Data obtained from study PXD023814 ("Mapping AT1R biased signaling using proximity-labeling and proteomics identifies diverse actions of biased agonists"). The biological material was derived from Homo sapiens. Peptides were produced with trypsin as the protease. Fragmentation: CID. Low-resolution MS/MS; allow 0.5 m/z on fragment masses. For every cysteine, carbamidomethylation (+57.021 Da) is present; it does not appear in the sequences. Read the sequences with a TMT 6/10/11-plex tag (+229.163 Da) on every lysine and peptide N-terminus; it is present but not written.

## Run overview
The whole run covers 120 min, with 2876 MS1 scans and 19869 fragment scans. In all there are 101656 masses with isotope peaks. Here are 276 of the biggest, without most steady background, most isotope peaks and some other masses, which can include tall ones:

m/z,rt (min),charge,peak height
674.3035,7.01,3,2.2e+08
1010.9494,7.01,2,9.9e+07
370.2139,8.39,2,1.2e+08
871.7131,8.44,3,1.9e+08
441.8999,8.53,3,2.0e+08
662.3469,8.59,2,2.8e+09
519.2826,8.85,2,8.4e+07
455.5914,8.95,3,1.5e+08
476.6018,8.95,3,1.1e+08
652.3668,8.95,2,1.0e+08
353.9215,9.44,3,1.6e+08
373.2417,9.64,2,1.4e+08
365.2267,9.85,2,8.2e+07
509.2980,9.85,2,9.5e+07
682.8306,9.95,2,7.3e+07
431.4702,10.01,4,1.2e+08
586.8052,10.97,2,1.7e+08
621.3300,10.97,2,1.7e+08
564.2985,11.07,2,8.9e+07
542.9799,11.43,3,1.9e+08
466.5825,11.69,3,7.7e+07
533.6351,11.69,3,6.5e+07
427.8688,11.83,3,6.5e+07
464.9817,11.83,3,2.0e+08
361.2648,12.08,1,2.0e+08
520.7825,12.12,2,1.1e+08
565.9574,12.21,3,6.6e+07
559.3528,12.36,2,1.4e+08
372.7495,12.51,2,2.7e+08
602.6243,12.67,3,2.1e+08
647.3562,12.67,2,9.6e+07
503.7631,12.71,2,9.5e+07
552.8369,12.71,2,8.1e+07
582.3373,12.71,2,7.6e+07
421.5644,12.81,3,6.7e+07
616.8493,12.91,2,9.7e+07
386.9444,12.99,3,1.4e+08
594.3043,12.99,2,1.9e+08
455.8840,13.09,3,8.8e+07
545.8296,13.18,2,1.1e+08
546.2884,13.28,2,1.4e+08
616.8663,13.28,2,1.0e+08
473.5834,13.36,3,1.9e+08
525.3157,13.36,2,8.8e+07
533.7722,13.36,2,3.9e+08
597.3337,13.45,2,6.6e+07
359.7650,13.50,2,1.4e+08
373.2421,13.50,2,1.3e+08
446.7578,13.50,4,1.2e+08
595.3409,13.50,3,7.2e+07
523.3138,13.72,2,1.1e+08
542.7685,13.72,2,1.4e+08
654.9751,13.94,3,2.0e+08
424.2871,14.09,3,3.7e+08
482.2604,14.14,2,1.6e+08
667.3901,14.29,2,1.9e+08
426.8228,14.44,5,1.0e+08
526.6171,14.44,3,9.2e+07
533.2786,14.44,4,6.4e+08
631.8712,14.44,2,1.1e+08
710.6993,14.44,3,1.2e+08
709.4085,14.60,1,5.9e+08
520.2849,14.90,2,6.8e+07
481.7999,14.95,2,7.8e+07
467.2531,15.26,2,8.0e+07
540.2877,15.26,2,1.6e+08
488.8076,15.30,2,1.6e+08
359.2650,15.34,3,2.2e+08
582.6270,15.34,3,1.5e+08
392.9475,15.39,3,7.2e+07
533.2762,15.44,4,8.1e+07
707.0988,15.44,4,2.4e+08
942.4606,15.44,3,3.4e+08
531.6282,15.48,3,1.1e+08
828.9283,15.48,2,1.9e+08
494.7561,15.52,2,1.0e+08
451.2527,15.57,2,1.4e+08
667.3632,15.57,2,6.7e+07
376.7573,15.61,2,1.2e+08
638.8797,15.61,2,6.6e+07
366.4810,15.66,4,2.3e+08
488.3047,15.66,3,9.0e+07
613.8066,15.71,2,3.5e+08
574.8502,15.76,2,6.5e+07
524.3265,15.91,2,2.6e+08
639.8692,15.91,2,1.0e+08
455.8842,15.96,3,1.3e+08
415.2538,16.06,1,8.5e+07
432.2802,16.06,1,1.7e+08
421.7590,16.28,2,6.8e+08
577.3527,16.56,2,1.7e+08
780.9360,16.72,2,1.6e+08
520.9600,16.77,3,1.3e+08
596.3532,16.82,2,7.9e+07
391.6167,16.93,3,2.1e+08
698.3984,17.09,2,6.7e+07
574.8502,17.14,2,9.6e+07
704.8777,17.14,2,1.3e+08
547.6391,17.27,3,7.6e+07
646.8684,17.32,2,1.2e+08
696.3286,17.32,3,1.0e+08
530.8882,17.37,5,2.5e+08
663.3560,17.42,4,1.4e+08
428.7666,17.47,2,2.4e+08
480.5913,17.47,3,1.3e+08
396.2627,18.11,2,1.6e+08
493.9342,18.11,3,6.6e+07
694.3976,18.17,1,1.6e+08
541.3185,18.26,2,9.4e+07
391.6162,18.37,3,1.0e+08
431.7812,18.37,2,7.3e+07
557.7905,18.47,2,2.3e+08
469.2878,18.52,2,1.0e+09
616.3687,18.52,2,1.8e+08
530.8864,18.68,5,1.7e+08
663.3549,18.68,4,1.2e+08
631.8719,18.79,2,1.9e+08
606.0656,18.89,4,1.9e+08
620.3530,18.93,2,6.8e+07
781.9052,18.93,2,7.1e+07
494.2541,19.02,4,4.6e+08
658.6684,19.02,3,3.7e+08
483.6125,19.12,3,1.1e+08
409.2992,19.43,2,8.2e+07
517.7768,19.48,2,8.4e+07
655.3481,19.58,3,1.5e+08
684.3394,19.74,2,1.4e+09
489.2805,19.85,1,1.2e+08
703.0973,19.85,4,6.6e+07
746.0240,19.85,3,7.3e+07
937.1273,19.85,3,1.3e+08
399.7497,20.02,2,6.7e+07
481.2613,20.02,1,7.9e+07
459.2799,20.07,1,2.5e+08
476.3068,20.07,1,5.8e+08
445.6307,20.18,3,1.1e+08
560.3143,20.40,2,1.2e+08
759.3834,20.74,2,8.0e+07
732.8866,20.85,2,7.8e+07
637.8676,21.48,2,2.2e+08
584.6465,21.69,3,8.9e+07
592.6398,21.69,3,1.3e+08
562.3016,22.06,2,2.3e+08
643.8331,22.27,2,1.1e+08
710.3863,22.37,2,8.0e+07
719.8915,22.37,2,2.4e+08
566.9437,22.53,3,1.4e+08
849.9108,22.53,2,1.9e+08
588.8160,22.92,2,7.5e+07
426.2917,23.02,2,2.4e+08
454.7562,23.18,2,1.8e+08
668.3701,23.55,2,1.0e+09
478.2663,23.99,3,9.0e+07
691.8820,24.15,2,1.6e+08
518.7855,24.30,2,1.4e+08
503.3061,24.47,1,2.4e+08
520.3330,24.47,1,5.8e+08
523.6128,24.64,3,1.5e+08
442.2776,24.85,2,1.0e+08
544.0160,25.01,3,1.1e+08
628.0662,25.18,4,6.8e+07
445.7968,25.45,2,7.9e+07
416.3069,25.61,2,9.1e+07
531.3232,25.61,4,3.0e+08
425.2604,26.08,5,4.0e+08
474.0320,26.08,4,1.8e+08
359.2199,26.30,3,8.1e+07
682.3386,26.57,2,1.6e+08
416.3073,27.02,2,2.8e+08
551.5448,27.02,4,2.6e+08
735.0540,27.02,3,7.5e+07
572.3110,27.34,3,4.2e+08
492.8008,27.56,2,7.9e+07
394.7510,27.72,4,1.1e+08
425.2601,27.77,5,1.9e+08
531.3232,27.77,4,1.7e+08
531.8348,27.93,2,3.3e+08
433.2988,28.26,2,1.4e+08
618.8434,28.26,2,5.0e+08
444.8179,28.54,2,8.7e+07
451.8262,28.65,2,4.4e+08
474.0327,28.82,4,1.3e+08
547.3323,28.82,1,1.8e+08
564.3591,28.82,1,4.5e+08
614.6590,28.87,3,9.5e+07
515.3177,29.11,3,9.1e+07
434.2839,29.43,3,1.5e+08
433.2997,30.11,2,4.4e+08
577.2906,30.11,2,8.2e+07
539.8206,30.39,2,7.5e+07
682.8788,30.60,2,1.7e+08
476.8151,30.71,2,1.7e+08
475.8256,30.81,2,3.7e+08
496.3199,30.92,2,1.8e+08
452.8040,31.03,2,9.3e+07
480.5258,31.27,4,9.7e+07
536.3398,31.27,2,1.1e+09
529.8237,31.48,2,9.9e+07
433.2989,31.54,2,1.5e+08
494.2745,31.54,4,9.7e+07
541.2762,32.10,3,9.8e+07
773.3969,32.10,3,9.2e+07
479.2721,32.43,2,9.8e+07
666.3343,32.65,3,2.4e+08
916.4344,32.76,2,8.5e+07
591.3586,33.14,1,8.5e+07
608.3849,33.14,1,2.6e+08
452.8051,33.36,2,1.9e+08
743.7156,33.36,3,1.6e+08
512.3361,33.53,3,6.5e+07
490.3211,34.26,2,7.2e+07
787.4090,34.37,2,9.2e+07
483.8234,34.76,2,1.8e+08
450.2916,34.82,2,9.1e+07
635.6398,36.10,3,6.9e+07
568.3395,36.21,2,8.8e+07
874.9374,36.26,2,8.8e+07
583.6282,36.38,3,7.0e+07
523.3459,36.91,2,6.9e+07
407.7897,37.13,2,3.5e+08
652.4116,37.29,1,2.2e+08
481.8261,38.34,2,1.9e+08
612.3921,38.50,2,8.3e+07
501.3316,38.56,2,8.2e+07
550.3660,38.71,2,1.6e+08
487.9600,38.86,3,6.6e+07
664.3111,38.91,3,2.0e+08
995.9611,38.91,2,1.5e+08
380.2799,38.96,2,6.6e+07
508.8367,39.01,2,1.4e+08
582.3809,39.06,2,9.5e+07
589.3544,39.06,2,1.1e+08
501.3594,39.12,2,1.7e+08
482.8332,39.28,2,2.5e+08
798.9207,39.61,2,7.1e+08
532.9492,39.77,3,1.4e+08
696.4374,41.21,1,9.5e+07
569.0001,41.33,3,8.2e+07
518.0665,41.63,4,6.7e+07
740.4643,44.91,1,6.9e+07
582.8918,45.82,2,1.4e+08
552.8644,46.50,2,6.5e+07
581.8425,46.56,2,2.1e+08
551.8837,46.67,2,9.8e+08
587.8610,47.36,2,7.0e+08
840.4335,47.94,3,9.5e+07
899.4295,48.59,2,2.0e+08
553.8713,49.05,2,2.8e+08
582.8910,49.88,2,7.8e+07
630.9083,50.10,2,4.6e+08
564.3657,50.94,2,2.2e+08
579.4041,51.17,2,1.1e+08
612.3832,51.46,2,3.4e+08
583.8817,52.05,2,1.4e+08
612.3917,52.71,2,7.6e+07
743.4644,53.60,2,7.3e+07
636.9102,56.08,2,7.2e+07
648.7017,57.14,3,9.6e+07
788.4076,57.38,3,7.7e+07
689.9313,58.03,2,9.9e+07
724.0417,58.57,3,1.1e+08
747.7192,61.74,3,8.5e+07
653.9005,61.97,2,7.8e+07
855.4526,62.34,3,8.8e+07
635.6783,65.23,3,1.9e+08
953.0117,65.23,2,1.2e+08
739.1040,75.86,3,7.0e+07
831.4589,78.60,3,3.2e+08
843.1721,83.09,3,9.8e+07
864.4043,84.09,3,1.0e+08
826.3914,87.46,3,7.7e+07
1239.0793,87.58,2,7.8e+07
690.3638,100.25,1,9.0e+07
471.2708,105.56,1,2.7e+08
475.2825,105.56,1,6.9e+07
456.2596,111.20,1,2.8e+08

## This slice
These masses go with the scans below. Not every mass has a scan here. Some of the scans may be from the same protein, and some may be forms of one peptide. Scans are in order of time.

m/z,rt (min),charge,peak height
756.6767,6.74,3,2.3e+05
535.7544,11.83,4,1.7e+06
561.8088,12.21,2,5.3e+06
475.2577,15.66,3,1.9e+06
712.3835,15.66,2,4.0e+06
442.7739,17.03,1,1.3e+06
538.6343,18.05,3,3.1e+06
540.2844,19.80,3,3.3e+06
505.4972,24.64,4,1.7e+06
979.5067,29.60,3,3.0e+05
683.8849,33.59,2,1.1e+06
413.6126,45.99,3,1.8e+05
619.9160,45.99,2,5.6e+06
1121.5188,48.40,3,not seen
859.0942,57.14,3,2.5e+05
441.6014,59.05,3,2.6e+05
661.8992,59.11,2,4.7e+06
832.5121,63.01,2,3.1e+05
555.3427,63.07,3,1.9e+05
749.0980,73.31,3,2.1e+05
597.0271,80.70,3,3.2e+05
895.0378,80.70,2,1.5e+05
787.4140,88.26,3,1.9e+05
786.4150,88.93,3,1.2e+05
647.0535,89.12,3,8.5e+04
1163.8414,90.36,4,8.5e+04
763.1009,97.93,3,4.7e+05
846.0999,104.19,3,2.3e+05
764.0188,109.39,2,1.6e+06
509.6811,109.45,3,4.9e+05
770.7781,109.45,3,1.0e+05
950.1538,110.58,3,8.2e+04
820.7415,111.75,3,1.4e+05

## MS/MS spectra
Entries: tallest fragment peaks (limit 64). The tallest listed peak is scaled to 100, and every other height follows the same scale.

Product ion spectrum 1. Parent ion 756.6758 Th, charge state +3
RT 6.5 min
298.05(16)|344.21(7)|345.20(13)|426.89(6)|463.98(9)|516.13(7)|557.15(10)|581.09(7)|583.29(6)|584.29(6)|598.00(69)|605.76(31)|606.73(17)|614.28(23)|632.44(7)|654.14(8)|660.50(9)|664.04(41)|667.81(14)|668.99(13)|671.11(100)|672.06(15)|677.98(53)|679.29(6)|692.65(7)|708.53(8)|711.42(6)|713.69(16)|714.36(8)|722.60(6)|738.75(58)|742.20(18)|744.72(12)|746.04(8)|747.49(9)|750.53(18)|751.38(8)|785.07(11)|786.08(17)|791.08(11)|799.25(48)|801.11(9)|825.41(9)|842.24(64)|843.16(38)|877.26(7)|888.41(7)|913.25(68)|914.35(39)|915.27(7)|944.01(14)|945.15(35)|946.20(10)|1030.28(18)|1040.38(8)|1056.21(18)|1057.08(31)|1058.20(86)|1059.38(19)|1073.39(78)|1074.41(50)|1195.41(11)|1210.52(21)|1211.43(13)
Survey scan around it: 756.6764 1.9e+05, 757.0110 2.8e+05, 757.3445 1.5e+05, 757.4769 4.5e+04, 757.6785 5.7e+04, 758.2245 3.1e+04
Likeliest peptide: N[Deamidated]GGGGGGGGSGLHCAGNGGGGGGGPR (prob. 95%)
From: Sorting nexin-27 (SNX27, Q96L92)
Peak identities:
- 557.15: y7
- 614.28: y8
- 671.11: y9
- 785.07: y10
- 842.24: y11
- 913.25: y12
- 1073.39: y13
- 1210.52: y14
- 605.76: y14++
- 877.26: y22++
- 345.20: b1
- 516.13: b4
- 801.11: b9
- 888.41: b10
- 945.15: b11
- 1058.20: b12
- 1195.41: b13
- 598.00: b13++
- 677.98: b14++
- 713.69: b15++
- 742.20: b16++
- 799.25: b17++
- 654.14: y9-NH3
- 1040.38: b12-H2O
- 1030.28: a12
- 750.53: precursor-H2O+++
- 672.06: y9 M+1
- 843.16: y11 M+1
- 914.35: y12 M+1
- 946.20: b11 M+1
- 1059.38: b12 M+1
- 1074.41: y13 M+1
- 1211.43: y14 M+1

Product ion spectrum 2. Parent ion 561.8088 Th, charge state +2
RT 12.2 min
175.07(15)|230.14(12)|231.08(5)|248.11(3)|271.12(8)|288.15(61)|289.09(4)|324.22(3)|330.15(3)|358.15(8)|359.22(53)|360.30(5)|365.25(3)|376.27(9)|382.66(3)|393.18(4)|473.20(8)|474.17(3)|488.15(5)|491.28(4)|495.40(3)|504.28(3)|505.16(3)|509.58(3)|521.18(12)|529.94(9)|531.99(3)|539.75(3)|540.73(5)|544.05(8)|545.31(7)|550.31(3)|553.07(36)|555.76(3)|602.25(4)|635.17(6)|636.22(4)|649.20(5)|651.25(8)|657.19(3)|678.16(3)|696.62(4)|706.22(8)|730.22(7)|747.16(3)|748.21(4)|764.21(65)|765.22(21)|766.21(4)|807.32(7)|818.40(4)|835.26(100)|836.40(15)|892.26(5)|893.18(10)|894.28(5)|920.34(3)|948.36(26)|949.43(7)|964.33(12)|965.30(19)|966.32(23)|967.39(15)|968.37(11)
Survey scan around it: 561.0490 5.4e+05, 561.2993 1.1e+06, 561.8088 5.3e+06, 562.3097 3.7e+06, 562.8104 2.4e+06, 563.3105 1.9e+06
Likeliest peptide: QYQDAIR (prob. 99%)
From: Coiled-coil and C2 domain-containing protein 1A (CC2D1A, Q6P1N0) (or a close relative)
Peak identities:
- 175.07: y1
- 288.15: y2
- 359.22: y3
- 602.25: y5
- 358.15: b1
- 521.18: b2
- 649.20: b3
- 764.21: b4
- 835.26: b5
- 948.36: b6
- 271.12: y2-NH3
- 748.21: y6-NH3
- 504.28: b2-NH3
- 818.40: b5-NH3
- 330.15: a1
- 553.07: precursor-H2O++
- 360.30: y3 M+1
- 836.40: b5 M+1
- 949.43: b6 M+1

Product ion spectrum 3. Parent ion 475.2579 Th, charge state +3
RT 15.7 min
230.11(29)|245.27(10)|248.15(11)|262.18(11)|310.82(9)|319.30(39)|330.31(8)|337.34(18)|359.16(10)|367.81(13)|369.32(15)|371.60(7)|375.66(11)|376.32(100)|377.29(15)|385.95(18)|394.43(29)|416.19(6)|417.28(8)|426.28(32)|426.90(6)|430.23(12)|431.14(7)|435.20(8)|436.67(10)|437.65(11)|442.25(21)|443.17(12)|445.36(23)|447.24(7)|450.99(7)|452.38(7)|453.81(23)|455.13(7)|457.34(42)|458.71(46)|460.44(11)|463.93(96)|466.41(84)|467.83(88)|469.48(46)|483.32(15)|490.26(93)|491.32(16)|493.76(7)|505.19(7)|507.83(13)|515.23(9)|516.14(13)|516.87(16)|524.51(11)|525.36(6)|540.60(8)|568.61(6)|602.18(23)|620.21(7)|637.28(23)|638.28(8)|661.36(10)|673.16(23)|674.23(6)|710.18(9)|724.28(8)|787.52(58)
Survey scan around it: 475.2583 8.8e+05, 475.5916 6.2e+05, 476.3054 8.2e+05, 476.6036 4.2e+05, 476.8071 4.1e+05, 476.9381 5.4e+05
Likeliest peptide: EENANFNK (prob. 98%)
From: C-X-C chemokine receptor type 4 (CXCR4, P61073)
Peak identities:
- 490.26: y2
- 637.28: y3
- 319.30: y3++
- 359.16: b1
- 602.18: b3
- 673.16: b4
- 337.34: b4++
- 394.43: b5++
- 467.83: b6++
- 620.21: y3-NH3
- 458.71: b6-H2O++
- 376.32: y1 or y4++
- 469.48: precursor-H2O+++
- 491.32: y2 M+1
- 638.28: y3 M+1
- 674.23: b4 M+1

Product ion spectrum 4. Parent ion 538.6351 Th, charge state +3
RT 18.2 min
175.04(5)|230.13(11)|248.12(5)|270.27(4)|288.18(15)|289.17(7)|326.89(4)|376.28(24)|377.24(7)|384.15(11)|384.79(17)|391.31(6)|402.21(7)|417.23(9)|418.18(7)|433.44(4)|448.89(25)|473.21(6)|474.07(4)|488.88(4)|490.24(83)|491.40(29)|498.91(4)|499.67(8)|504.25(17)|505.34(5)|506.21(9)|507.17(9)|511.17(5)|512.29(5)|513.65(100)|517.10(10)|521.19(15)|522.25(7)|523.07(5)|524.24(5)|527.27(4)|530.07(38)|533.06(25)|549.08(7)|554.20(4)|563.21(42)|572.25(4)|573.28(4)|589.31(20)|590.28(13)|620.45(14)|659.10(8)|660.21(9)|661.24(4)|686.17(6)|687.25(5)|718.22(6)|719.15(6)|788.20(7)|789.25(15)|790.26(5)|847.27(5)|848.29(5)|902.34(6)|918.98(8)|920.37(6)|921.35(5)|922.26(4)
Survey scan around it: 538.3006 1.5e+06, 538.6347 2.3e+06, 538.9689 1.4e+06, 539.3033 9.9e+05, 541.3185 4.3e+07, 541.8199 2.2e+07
Likeliest peptide: TAHLDEEVNK (prob. 99%)
From: C-1-tetrahydrofolate synthase, cytoplasmic (MTHFD1, P11586)
Peak identities:
- 376.28: y1
- 490.24: y2
- 589.31: y3
- 718.22: y4
- 847.27: y5
- 402.21: b2
- 448.89: b6++
- 513.65: b7++
- 563.21: b8++
- 521.19: b3-H2O
- 504.25: b7-H2O++
- 511.17: a3
- 384.15: b5++ or b2-H2O
- 377.24: y1 M+1
- 491.40: y2 M+1

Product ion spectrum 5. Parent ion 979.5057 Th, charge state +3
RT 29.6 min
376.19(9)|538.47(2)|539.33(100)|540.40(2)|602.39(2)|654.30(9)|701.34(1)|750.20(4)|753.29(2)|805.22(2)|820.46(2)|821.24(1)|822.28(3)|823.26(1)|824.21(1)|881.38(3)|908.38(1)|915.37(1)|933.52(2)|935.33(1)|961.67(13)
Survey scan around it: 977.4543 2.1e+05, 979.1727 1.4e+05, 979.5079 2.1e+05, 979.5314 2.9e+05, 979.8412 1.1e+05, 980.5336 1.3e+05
Likeliest peptide: VSTLAGPSSDDENEEESKPEK with an M+1 precursor (prob. 60%)
From: E3 ubiquitin-protein ligase HECTD1 (HECTD1, Q9ULT8), if the peptide is right
Peak identities:
- 376.19: y1
- 881.38: b15++

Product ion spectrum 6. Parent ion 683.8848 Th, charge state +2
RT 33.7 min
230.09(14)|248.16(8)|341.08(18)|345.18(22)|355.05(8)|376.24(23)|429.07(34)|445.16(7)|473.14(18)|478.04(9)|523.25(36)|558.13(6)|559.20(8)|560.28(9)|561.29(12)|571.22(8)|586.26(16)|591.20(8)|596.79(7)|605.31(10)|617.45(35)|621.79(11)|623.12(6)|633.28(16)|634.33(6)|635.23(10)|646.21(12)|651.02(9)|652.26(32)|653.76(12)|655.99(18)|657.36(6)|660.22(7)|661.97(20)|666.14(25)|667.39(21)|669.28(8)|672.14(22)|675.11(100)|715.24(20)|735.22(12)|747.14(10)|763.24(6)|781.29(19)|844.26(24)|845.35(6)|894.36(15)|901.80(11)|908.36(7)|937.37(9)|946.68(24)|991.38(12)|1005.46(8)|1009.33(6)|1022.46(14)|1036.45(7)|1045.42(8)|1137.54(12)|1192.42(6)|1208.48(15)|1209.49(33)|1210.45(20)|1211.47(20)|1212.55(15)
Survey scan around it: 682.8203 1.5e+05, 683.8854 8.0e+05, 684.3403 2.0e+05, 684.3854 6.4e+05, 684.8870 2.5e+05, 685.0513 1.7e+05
Likeliest peptide: DQLEEFK (prob. 85%); or DQIEEFK (prob. 10%)
From: Myosin light chain 6B (MYL6B, P14649) (or a close relative)
Peak identities (best match):
- 376.24: y1
- 523.25: y2
- 652.26: y3
- 781.29: y4
- 894.36: y5
- 1022.46: y6
- 345.18: b1
- 473.14: b2
- 586.26: b3
- 715.24: b4
- 844.26: b5
- 991.38: b6
- 635.23: y3-NH3
- 763.24: y4-H2O
- 1005.46: y6-NH3
- 445.16: a2
- 558.13: a3
- 675.11: precursor-H2O++
- 845.35: b5 M+1

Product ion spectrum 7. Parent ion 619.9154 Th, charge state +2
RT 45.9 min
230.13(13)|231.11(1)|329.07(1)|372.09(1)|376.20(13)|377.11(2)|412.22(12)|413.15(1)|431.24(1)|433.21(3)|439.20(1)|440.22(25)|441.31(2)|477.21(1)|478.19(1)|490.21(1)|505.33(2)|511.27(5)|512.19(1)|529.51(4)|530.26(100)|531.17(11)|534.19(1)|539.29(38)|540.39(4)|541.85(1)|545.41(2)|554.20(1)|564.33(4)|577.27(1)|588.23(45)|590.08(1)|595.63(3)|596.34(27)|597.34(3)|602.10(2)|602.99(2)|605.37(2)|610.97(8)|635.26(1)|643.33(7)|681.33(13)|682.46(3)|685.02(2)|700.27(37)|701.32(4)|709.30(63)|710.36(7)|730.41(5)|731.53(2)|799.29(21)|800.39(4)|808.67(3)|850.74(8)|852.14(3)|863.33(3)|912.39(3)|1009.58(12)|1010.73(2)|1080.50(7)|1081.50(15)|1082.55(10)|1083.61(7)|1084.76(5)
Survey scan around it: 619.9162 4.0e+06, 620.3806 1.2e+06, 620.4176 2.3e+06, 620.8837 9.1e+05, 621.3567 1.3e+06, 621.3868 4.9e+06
Likeliest peptide: PIVGIPGK (prob. 99%)
From: Copine-8 (CPNE8, Q86YQ8)
Peak identities:
- 376.20: y1
- 433.21: y2
- 530.26: y3
- 643.33: y4
- 700.27: y5
- 799.29: y6
- 912.39: y7
- 440.22: b2
- 539.29: b3
- 596.34: b4
- 709.30: b5
- 863.33: b7
- 412.22: a2
- 511.27: a3
- 681.33: a5
- 610.97: precursor-H2O++
- 377.11: y1 M+1
- 441.31: b2 M+1
- 531.17: y3 M+1
- 540.39: b3 M+1
- 597.34: b4 M+1
- 701.32: y5 M+1
- 710.36: b5 M+1
- 800.39: y6 M+1

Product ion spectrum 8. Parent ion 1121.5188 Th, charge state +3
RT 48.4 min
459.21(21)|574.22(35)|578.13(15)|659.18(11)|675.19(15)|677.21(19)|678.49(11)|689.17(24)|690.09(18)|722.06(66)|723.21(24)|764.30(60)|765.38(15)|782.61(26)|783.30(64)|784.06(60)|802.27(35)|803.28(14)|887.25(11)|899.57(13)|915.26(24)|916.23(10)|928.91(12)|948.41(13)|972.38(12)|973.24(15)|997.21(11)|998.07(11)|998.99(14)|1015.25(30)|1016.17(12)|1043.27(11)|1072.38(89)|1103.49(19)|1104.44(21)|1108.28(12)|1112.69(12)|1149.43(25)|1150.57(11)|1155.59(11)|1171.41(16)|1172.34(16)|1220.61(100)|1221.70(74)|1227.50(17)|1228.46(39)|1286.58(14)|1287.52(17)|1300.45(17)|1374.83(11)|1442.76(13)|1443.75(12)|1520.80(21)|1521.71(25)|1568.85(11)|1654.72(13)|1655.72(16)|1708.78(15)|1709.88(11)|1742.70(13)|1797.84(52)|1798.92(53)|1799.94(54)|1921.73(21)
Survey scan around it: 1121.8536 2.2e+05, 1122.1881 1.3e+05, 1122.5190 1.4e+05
Likeliest peptide: SSSSVSPSSNAPGSCSPDGVDQQLLDDFHR (prob. 99%)
From: Tyrosine-protein phosphatase non-receptor type 3 (PTPN3, P26045)
Peak identities:
- 459.21: y3
- 574.22: y4
- 689.17: y5
- 802.27: y6
- 915.26: y7
- 1171.41: y9
- 1286.58: y10
- 722.06: y12++
- 1654.72: y14
- 1072.38: y19++
- 578.13: b4
- 677.21: b5
- 764.30: b6
- 948.41: b8
- 1149.43: b10
- 1220.61: b11
- 1708.78: b16
- 1155.59: y21-H2O++
- 659.18: b5-H2O or b12++
- 1300.45: y24++ or b12-NH3
- 765.38: b6 M+1
- 803.28: y6 M+1
- 916.23: y7 M+1
- 1150.57: b10 M+1
- 1221.70: b11 M+1
- 1655.72: y14 M+1
- 1709.88: b16 M+1

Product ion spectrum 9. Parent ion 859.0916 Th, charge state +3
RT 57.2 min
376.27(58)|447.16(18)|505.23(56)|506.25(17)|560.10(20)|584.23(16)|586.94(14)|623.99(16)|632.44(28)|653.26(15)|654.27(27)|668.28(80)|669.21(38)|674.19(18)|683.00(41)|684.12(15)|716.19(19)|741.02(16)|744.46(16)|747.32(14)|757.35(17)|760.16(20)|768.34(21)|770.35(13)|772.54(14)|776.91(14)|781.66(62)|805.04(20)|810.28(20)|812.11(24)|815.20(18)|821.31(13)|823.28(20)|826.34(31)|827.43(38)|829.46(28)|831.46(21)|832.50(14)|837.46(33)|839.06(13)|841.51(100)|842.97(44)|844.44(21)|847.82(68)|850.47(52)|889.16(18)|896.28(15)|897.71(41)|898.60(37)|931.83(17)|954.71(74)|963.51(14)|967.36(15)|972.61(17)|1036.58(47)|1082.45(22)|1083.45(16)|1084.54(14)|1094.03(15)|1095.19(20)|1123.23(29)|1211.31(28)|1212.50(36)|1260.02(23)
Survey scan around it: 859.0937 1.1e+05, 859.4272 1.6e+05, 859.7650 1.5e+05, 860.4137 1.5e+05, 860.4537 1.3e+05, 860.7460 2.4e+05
Likeliest peptide: YFLNEGEEGPDQDALYEK (prob. 99%)
From: Adenylate cyclase type 7 (ADCY7, P51828)
Peak identities:
- 376.27: y1
- 505.23: y2
- 668.28: y3
- 781.66: y4
- 967.36: y6
- 654.27: y9++
- 683.00: y10++
- 747.32: y11++
- 812.11: y12++
- 653.26: b3
- 1082.45: b7
- 1211.31: b8
- 741.02: b11++
- 805.04: b12++
- 897.71: b14++
- 954.71: b15++
- 506.25: y2 M+1
- 669.21: y3 M+1
- 1083.45: b7 M+1

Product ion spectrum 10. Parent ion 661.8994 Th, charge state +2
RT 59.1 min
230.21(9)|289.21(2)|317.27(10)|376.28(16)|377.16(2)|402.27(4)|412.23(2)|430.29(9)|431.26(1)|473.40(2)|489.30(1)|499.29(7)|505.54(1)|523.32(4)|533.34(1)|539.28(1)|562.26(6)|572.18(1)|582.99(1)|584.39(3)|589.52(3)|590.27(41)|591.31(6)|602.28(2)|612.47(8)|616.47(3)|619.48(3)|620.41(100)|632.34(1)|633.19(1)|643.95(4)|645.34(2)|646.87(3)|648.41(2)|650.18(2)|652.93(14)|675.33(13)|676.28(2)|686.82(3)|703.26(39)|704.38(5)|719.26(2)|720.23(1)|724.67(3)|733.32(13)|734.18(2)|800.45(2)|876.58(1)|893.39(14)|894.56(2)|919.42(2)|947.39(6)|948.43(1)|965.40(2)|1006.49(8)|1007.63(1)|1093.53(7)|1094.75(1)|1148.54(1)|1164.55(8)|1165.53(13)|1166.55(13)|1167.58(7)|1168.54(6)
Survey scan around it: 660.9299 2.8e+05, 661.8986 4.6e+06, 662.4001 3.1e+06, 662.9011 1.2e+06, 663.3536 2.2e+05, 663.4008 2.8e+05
Likeliest peptide: SLCIPFK (prob. 90%)
Peak identities:
- 376.28: y1
- 523.32: y2
- 620.41: y3
- 733.32: y4
- 893.39: y5
- 1006.49: y6
- 317.27: b1
- 430.29: b2
- 590.27: b3
- 703.26: b4
- 947.39: b6
- 412.23: b2-H2O
- 289.21: a1
- 402.27: a2
- 562.26: a3
- 675.33: a4
- 652.93: precursor-H2O++
- 377.16: y1 M+1
- 431.26: b2 M+1
- 591.31: b3 M+1
- 704.38: b4 M+1
- 734.18: y4 M+1
- 894.56: y5 M+1
- 948.43: b6 M+1
- 1007.63: y6 M+1

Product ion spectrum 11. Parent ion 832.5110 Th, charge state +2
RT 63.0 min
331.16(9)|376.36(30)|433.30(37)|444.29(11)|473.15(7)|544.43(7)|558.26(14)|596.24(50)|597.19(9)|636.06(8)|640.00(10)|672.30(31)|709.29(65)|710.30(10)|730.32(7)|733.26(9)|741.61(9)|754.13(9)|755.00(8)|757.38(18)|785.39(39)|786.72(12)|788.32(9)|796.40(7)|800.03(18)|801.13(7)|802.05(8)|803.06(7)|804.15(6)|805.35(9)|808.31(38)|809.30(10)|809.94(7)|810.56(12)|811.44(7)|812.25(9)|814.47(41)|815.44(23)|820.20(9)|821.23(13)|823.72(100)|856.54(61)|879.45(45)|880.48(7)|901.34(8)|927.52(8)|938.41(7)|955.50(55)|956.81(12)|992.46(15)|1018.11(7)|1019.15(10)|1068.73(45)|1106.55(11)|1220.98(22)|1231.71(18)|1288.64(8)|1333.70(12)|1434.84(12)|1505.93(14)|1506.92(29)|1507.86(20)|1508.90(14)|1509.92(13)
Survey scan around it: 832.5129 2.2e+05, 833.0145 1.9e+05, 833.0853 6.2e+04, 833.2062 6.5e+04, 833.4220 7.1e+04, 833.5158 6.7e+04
Likeliest peptide: TLNNLAVLYGK (prob. 99%)
From: Kinesin light chain 1 (KLC1, Q07866) (or a close relative)
Peak identities:
- 376.36: y1
- 433.30: y2
- 596.24: y3
- 709.29: y4
- 808.31: y5
- 879.45: y6
- 992.46: y7
- 1106.55: y8
- 1333.70: y10
- 331.16: b1
- 444.29: b2
- 558.26: b3
- 672.30: b4
- 785.39: b5
- 856.54: b6
- 955.50: b7
- 1068.73: b8
- 1231.71: b9
- 1288.64: b10
- 938.41: b7-NH3
- 757.38: a5
- 927.52: a7
- 823.72: precursor-H2O++
- 597.19: y3 M+1
- 710.30: y4 M+1
- 809.30: y5 M+1
- 880.48: y6 M+1

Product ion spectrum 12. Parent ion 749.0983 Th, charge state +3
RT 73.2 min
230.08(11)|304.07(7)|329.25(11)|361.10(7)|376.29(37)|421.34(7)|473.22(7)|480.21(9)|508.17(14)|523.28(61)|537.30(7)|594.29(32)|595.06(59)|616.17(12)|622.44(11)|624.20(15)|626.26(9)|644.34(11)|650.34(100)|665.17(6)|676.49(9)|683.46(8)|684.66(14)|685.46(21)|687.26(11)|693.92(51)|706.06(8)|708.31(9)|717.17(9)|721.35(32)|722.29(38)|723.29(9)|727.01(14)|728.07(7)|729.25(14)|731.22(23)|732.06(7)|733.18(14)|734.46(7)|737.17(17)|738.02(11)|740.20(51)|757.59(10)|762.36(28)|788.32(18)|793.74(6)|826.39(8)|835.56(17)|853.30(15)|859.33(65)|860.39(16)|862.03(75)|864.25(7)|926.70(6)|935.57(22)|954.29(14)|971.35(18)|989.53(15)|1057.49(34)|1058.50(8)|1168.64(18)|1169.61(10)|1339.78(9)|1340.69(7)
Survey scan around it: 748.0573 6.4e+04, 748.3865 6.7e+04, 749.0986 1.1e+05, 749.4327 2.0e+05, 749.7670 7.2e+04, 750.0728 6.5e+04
Likeliest peptide: MLNVTAPTPQQLQAFK (prob. 99%)
From: Serine/threonine-protein kinase B-raf (BRAF, P15056)
Peak identities:
- 376.29: y1
- 523.28: y2
- 594.29: y3
- 722.29: y4
- 835.56: y5
- 595.06: y8++
- 693.92: y10++
- 729.25: y11++
- 361.10: b1
- 687.26: b4
- 788.32: b5
- 859.33: b6
- 1057.49: b8
- 706.06: b11++
- 762.36: b12++
- 826.39: b13++
- 862.03: b14++
- 935.57: b15++
- 926.70: b15-H2O++
- 723.29: y4 M+1
- 860.39: b6 M+1
- 1058.50: b8 M+1

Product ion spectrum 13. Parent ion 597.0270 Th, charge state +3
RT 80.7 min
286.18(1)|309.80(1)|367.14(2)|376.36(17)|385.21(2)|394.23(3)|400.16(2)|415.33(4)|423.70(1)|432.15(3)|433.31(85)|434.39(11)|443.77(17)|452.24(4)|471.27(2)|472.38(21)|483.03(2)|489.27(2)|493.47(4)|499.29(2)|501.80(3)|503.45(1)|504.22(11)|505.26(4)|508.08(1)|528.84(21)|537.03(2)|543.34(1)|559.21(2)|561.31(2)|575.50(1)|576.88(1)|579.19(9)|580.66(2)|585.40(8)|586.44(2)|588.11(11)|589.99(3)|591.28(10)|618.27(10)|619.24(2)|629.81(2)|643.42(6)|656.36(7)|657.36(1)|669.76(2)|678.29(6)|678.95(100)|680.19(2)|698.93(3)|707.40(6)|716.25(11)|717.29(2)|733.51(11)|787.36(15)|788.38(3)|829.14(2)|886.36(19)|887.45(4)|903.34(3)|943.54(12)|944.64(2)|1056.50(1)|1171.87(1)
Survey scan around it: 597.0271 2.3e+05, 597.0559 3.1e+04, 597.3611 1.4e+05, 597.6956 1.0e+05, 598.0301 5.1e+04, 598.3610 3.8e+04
Likeliest peptide: VTLLMVGLDNAGK (prob. 99%)
From: ADP-ribosylation factor-like protein 13B (ARL13B, Q3SXY8)
Peak identities:
- 376.36: y1
- 433.31: y2
- 504.22: y3
- 618.27: y4
- 733.51: y5
- 367.14: y5++
- 903.34: y7
- 452.24: y7++
- 501.80: y8++
- 656.36: b4
- 787.36: b5
- 943.54: b7
- 472.38: b7++
- 528.84: b8++
- 643.42: b10++
- 678.95: b11++
- 707.40: b12++
- 716.25: y5-NH3
- 669.76: b11-H2O++
- 886.36: y7-NH3 or b6
- 591.28: precursor-H2O+++
- 434.39: y2 M+1
- 505.26: y3 M+1
- 619.24: y4 M+1
- 657.36: b4 M+1
- 717.29: y5-NH3 M+1
- 788.38: b5 M+1
- 944.64: b7 M+1

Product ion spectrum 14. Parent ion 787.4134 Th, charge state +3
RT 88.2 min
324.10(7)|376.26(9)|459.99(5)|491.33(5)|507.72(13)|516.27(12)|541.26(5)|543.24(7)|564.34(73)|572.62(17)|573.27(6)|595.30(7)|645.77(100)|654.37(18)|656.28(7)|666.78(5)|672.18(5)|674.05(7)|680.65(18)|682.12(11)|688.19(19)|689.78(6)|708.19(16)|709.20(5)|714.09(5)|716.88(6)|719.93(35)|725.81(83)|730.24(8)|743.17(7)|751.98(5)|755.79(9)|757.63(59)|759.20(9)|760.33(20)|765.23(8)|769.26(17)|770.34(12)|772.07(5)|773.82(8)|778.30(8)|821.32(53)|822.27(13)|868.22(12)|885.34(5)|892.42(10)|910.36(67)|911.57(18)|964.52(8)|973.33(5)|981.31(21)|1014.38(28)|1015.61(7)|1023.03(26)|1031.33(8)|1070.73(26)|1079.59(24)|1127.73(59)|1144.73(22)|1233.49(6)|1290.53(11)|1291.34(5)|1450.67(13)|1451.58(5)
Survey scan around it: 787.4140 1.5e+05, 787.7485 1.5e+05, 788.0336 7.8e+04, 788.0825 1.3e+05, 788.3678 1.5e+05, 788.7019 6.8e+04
Likeliest peptide: EAILNDEIYCPPETAVLLA (prob. 99%)
From: Radixin (RDX, P35241)
Peak identities:
- 910.36: y9
- 1233.49: y11
- 543.24: b3
- 656.28: b4
- 885.34: b6
- 1014.38: b7
- 507.72: b7++
- 1127.73: b8
- 564.34: b8++
- 1290.53: b9
- 645.77: b9++
- 1450.67: b10
- 725.81: b10++
- 1023.03: b16++
- 1079.59: b17++
- 716.88: b10-H2O++
- 964.52: b15-H2O++
- 1070.73: b17-H2O++ or y10
- 1291.34: b9 M+1
- 1451.58: b10 M+1

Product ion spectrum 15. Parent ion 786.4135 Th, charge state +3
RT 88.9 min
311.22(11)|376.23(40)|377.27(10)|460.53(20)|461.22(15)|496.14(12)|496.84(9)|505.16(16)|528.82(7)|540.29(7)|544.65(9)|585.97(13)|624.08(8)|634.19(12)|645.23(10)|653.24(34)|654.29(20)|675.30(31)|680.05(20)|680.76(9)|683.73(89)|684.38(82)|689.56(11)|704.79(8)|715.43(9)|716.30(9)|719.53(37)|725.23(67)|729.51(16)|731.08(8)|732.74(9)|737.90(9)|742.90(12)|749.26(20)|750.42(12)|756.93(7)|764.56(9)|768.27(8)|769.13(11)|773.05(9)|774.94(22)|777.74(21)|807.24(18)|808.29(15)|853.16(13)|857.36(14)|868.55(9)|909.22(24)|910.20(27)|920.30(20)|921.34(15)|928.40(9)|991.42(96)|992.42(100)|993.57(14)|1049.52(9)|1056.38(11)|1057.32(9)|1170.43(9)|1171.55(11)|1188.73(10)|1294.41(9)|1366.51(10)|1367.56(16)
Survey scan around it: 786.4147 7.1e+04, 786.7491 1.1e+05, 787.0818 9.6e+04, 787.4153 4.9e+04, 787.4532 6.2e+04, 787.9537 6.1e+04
Likeliest peptide: FYLPGLAPVNFCDEEK (prob. 99%)
From: Transmembrane 9 superfamily member 2 (TM9SF2, Q99805)
Peak identities:
- 376.23: y1
- 505.16: y2
- 634.19: y3
- 749.26: y4
- 909.22: y5
- 1056.38: y6
- 528.82: y6++
- 1170.43: y7
- 1366.51: y9
- 683.73: y9++
- 719.53: y10++
- 540.29: b2
- 653.24: b3
- 807.24: b5
- 920.30: b6
- 544.65: b8++
- 725.23: b11++
- 991.42: b7 or b15++
- 377.27: y1 M+1
- 750.42: y4 M+1
- 921.34: b6 M+1
- 1057.32: y6 M+1

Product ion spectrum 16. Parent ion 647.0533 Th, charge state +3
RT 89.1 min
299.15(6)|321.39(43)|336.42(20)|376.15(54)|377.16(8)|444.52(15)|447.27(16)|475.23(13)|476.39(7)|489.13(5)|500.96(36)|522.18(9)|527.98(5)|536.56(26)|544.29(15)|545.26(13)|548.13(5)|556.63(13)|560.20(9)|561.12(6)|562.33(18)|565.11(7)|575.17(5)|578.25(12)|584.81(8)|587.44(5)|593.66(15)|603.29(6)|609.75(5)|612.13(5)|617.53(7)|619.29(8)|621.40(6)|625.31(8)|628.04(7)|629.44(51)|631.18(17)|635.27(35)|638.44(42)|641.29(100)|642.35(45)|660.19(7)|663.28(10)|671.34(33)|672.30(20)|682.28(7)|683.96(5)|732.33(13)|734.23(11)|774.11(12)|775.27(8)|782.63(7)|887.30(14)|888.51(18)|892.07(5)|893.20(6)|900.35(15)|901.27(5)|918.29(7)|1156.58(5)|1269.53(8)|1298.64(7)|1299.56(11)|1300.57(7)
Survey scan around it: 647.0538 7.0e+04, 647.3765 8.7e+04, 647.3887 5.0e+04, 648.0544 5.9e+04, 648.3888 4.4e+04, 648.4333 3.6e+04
Likeliest peptide: MALDNLLANLPPAK (prob. 99%)
From: GTPase-activating protein and VPS9 domain-containing protein 1 (GAPVD1, Q14C86)
Peak identities:
- 376.15: y1
- 447.27: y2
- 544.29: y3
- 641.29: y4
- 321.39: y4++
- 660.19: b4
- 887.30: b6
- 500.96: b7++
- 536.56: b8++
- 593.66: b9++
- 1298.64: b10
- 377.16: y1 M+1
- 642.35: y4 M+1

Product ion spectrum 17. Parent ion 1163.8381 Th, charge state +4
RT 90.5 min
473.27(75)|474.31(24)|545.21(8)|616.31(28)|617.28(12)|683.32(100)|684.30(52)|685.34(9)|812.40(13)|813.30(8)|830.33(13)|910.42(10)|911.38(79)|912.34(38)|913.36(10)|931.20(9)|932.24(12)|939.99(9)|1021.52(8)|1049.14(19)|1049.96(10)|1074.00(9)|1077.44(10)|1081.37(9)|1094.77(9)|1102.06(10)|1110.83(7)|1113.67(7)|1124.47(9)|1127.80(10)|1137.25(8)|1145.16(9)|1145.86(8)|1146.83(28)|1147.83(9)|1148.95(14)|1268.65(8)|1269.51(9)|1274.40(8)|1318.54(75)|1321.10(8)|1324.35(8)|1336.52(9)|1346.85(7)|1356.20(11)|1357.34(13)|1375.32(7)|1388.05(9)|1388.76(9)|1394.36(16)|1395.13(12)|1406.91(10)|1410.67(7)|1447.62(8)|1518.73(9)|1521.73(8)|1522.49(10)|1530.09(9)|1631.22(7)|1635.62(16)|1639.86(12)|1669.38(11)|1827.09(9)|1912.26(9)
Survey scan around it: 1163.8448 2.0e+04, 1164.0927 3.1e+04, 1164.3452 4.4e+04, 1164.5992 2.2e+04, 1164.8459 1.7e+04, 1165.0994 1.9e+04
Likeliest peptide: DTVAPVVPDLSSDIDTSNFDDLEEDKGEEETFPIPK with an M+1 precursor (prob. 80%)
From: Rho-associated protein kinase 1 (ROCK1, Q13464), if the peptide is right
Peak identities:
- 473.27: y2
- 683.32: y4
- 830.33: y5
- 1318.54: y9
- 1081.37: y24+++
- 545.21: b3
- 616.31: b4
- 911.38: b7
- 1410.67: b12
- 1102.06: b19++
- 812.40: b6 or y5-H2O
- 474.31: y2 M+1
- 617.28: b4 M+1
- 684.30: y4 M+1
- 912.34: b7 M+1

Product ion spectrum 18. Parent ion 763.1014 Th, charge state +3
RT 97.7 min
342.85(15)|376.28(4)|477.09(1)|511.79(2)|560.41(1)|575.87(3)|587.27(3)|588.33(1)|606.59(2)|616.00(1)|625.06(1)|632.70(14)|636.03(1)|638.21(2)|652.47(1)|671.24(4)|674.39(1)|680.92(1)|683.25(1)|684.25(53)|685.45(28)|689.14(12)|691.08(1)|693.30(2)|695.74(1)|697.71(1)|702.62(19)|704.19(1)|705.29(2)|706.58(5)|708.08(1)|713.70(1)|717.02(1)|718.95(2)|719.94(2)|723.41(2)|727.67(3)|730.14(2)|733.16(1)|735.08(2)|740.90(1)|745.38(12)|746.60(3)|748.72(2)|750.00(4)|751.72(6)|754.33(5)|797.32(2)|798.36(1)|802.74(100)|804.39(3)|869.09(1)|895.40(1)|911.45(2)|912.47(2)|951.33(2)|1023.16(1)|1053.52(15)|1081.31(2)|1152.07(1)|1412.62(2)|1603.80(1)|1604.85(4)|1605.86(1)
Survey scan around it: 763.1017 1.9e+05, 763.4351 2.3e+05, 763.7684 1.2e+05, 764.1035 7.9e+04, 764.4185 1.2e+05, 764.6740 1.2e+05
Likeliest peptide: FNVETMAQLLNIPPNK (prob. 90%)
From: Liprin-beta-1 (PPFIBP1, Q86W92)
Peak identities:
- 376.28: y1
- 587.27: y3
- 684.25: y4
- 342.85: y4++
- 911.45: y6
- 575.87: b8++
- 632.70: b9++
- 689.14: b10++
- 802.74: b12++
- 588.33: y3 M+1
- 685.45: y4 M+1

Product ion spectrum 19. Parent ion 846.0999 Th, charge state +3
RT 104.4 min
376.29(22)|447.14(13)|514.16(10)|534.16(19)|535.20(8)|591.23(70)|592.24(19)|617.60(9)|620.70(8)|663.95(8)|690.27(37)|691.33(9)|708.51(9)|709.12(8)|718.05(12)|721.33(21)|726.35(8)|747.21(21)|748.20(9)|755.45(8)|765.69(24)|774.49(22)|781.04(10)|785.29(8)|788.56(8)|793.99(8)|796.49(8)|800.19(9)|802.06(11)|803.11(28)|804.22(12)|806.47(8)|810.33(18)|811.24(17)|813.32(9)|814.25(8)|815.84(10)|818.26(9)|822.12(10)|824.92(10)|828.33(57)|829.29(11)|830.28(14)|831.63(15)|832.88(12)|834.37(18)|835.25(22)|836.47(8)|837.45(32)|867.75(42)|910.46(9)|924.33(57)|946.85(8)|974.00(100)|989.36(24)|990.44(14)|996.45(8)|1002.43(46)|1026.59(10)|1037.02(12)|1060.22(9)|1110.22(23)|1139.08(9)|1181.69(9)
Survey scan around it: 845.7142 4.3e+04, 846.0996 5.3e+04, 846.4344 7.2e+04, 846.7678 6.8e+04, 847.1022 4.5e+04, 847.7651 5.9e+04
Likeliest peptide: HDFLGQVFCTLGEIVGSQGSR (prob. 90%)
From: Copine-8 (CPNE8, Q86YQ8)
Peak identities:
- 447.14: y4
- 534.16: y5
- 591.23: y6
- 690.27: y7
- 989.36: y10
- 718.05: b10++
- 774.49: b11++
- 803.11: b12++
- 867.75: b13++
- 924.33: b14++
- 974.00: b15++
- 1002.43: b16++
- 1181.69: b20++
- 793.99: b12-H2O++
- 535.20: y5 M+1
- 592.24: y6 M+1
- 691.33: y7 M+1
- 990.44: y10 M+1

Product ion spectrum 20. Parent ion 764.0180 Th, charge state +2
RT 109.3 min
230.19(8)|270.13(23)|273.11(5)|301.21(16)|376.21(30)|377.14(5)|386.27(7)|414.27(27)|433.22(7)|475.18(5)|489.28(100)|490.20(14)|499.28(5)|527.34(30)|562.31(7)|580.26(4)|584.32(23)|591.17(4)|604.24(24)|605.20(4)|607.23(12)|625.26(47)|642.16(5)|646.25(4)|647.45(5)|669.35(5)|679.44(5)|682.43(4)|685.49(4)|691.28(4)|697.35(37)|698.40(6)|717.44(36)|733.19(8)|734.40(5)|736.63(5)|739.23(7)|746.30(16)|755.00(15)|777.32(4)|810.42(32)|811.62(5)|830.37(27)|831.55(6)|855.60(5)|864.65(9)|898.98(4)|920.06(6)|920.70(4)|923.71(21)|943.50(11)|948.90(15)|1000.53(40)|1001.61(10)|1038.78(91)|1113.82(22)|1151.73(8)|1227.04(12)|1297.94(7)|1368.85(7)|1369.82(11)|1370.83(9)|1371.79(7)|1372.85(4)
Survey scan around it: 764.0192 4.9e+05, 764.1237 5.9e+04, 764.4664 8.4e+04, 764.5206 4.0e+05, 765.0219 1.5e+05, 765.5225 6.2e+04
Likeliest peptide: ALLGLLLDLK (prob. 99%)
From: Plasma membrane calcium-transporting ATPase 1 (ATP2B1, P20020)
Peak identities:
- 376.21: y1
- 489.28: y2
- 604.24: y3
- 717.44: y4
- 830.37: y5
- 943.50: y6
- 1000.53: y7
- 1113.82: y8
- 1227.04: y9
- 301.21: b1
- 414.27: b2
- 527.34: b3
- 584.32: b4
- 697.35: b5
- 810.42: b6
- 923.71: b7
- 1038.78: b8
- 1151.73: b9
- 679.44: b5-H2O
- 273.11: a1
- 386.27: a2
- 499.28: a3
- 669.35: a5
- 755.00: precursor-H2O++
- 377.14: y1 M+1
- 490.20: y2 M+1
- 605.20: y3 M+1
- 698.40: b5 M+1
- 811.62: b6 M+1
- 831.55: y5 M+1
- 1001.61: y7 M+1

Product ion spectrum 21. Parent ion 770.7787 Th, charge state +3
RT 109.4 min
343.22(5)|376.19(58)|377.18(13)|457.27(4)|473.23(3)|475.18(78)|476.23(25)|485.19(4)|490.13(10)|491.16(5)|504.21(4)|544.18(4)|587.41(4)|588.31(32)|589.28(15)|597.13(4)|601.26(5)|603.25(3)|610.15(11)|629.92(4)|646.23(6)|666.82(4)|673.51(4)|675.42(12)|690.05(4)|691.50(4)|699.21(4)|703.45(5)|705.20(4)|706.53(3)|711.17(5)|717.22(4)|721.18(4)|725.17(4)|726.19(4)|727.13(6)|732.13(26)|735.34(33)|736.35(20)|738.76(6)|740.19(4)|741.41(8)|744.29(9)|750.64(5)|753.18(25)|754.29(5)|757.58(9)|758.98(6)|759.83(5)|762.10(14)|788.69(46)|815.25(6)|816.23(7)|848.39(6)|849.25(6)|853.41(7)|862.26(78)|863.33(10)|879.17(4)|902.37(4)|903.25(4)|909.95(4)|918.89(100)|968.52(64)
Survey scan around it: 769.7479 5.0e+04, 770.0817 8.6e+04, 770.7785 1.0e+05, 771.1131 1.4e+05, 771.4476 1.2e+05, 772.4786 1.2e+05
Likeliest peptide: IFPDLSSNDMLLFIVK (prob. 99%)
From: Coiled-coil and C2 domain-containing protein 1A (CC2D1A, Q6P1N0)
Peak identities:
- 376.19: y1
- 475.18: y2
- 588.31: y3
- 735.34: y4
- 848.39: y5
- 343.22: b1
- 490.13: b2
- 815.25: b5
- 902.37: b6
- 610.15: b9++
- 675.42: b10++
- 732.13: b11++
- 788.69: b12++
- 918.89: b14++
- 968.52: b15++
- 862.26: y13++ or b13++
- 377.18: y1 M+1
- 476.23: y2 M+1
- 589.28: y3 M+1
- 736.35: y4 M+1

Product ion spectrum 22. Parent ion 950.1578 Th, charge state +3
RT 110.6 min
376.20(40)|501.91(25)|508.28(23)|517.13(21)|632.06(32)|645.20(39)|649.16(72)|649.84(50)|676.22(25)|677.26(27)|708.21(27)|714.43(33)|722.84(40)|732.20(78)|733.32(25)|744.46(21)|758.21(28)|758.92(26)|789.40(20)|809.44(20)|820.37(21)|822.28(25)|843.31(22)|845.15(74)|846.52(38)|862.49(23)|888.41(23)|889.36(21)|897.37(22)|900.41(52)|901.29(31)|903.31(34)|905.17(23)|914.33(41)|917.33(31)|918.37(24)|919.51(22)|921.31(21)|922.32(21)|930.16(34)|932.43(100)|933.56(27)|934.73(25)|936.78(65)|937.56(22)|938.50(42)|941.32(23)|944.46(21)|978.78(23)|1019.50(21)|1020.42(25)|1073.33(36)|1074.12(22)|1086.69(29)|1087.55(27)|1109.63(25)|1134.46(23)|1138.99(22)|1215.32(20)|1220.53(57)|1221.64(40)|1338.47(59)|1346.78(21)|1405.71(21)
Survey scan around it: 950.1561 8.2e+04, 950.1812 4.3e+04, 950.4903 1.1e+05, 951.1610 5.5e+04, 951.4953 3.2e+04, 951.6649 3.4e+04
Likeliest peptide: VGMDSTTVNYFALFEVISHSFVR (prob. 99%)
From: Sorting nexin-27 (SNX27, Q96L92)
Peak identities:
- 508.28: y4
- 645.20: y5
- 732.20: y6
- 845.15: y7
- 1073.33: y9
- 1220.53: y10
- 517.13: b3
- 632.06: b4
- 820.37: b6
- 921.31: b7
- 1020.42: b8
- 1134.46: b9
- 722.84: b11++
- 758.21: b12++
- 888.41: b14++
- 903.31: b7-H2O
- 733.32: y6 M+1
- 1221.64: y10 M+1

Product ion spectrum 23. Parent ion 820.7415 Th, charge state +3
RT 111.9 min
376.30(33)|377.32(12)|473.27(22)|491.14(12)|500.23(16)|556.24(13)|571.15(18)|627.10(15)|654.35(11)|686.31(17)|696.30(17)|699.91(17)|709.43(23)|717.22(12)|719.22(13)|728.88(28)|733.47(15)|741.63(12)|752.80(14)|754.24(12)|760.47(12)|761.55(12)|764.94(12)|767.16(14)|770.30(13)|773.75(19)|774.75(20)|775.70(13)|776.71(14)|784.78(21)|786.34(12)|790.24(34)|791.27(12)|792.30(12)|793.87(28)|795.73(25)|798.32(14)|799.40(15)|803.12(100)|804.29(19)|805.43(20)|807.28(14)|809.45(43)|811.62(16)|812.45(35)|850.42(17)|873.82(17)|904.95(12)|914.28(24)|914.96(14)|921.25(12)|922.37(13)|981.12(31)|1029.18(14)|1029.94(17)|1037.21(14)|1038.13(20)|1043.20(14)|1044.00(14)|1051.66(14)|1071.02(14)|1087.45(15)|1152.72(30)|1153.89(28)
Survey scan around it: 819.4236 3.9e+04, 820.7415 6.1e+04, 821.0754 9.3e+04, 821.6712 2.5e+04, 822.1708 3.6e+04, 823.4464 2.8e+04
Likeliest peptide: ENVNVEEMFNCITELVLR plus a sodium ion in place of a proton (+21.982 Da), site not determined (prob. 35%)
From: Ras-related protein Rab-35 (RAB35, Q15286), if the peptide is right
Peak identities:
- 500.23: y4
- 773.75: y12++
- 1051.66: y17++
- 473.27: b2
- 686.31: b4
- 798.32: b11++
- 981.12: b14++
- 709.43: y11++ or b10-H2O++

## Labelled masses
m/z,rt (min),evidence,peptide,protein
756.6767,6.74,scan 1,N[Deamidated]GGGGGGGGSGLHCAGNGGGGGGGPR,SNX27
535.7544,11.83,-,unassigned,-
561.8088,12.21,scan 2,QYQDAIR,CC2D1A (or a close relative)
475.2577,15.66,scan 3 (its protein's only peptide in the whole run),EENANFNK,CXCR4 (rests on one peptide)
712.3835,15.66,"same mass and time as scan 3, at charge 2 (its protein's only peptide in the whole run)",EENANFNK,CXCR4 (rests on one peptide)
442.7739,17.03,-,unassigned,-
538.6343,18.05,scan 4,TAHLDEEVNK,MTHFD1
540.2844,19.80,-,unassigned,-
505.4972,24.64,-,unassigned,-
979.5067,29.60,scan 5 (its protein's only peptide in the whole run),VSTLAGPSSDDENEEESKPEK with an M+1 precursor (uncertain),"HECTD1, if the peptide is right (rests on one peptide)"
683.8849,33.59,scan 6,DQLEEFK,MYL6B (or a close relative)
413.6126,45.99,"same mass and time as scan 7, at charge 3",PIVGIPGK,CPNE8
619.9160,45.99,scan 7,PIVGIPGK,CPNE8
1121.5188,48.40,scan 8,SSSSVSPSSNAPGSCSPDGVDQQLLDDFHR,PTPN3
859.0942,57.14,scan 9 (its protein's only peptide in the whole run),YFLNEGEEGPDQDALYEK,ADCY7 (rests on one peptide)
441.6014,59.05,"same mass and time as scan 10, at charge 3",SLCIPFK,-
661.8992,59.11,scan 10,SLCIPFK,-
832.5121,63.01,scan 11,TLNNLAVLYGK,KLC1 (or a close relative)
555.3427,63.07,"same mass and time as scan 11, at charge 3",TLNNLAVLYGK,KLC1 (or a close relative)
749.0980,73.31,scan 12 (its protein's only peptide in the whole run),MLNVTAPTPQQLQAFK,BRAF (rests on one peptide)
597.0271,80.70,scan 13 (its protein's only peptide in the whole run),VTLLMVGLDNAGK,ARL13B (rests on one peptide)
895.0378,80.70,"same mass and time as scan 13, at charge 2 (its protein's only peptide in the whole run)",VTLLMVGLDNAGK,ARL13B (rests on one peptide)
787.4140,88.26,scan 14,EAILNDEIYCPPETAVLLA,RDX
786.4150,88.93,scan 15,FYLPGLAPVNFCDEEK,TM9SF2
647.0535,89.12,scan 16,MALDNLLANLPPAK,GAPVD1
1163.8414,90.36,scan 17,DTVAPVVPDLSSDIDTSNFDDLEEDKGEEETFPIPK with an M+1 precursor (uncertain),"ROCK1, if the peptide is right"
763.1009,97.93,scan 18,FNVETMAQLLNIPPNK,PPFIBP1
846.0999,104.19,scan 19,HDFLGQVFCTLGEIVGSQGSR,CPNE8
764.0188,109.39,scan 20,ALLGLLLDLK,ATP2B1
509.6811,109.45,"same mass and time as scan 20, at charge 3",ALLGLLLDLK,ATP2B1
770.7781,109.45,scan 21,IFPDLSSNDMLLFIVK,CC2D1A
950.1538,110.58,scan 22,VGMDSTTVNYFALFEVISHSFVR,SNX27
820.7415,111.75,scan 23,ENVNVEEMFNCITELVLR + a sodium ion in place of a proton (+21.982 Da) (site open) (only a guess),"RAB35, if the peptide is right"

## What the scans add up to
- Scans 1 and 22: 2 peptides of Sorting nexin-27 (SNX27, Q96L92). These scans cover residues 17-42 and 308-330 of its 541 residues.
- Scans 2 and 21: 2 peptides of Coiled-coil and C2 domain-containing protein 1A (CC2D1A, Q6P1N0). These scans cover residues 384-390 and 648-663 of its 951 residues. 1 of the peptides could also come from a close relative.
- Scans 7 and 19: 2 peptides of Copine-8 (CPNE8, Q86YQ8). These scans cover residues 110-130 and 134-141 of its 564 residues.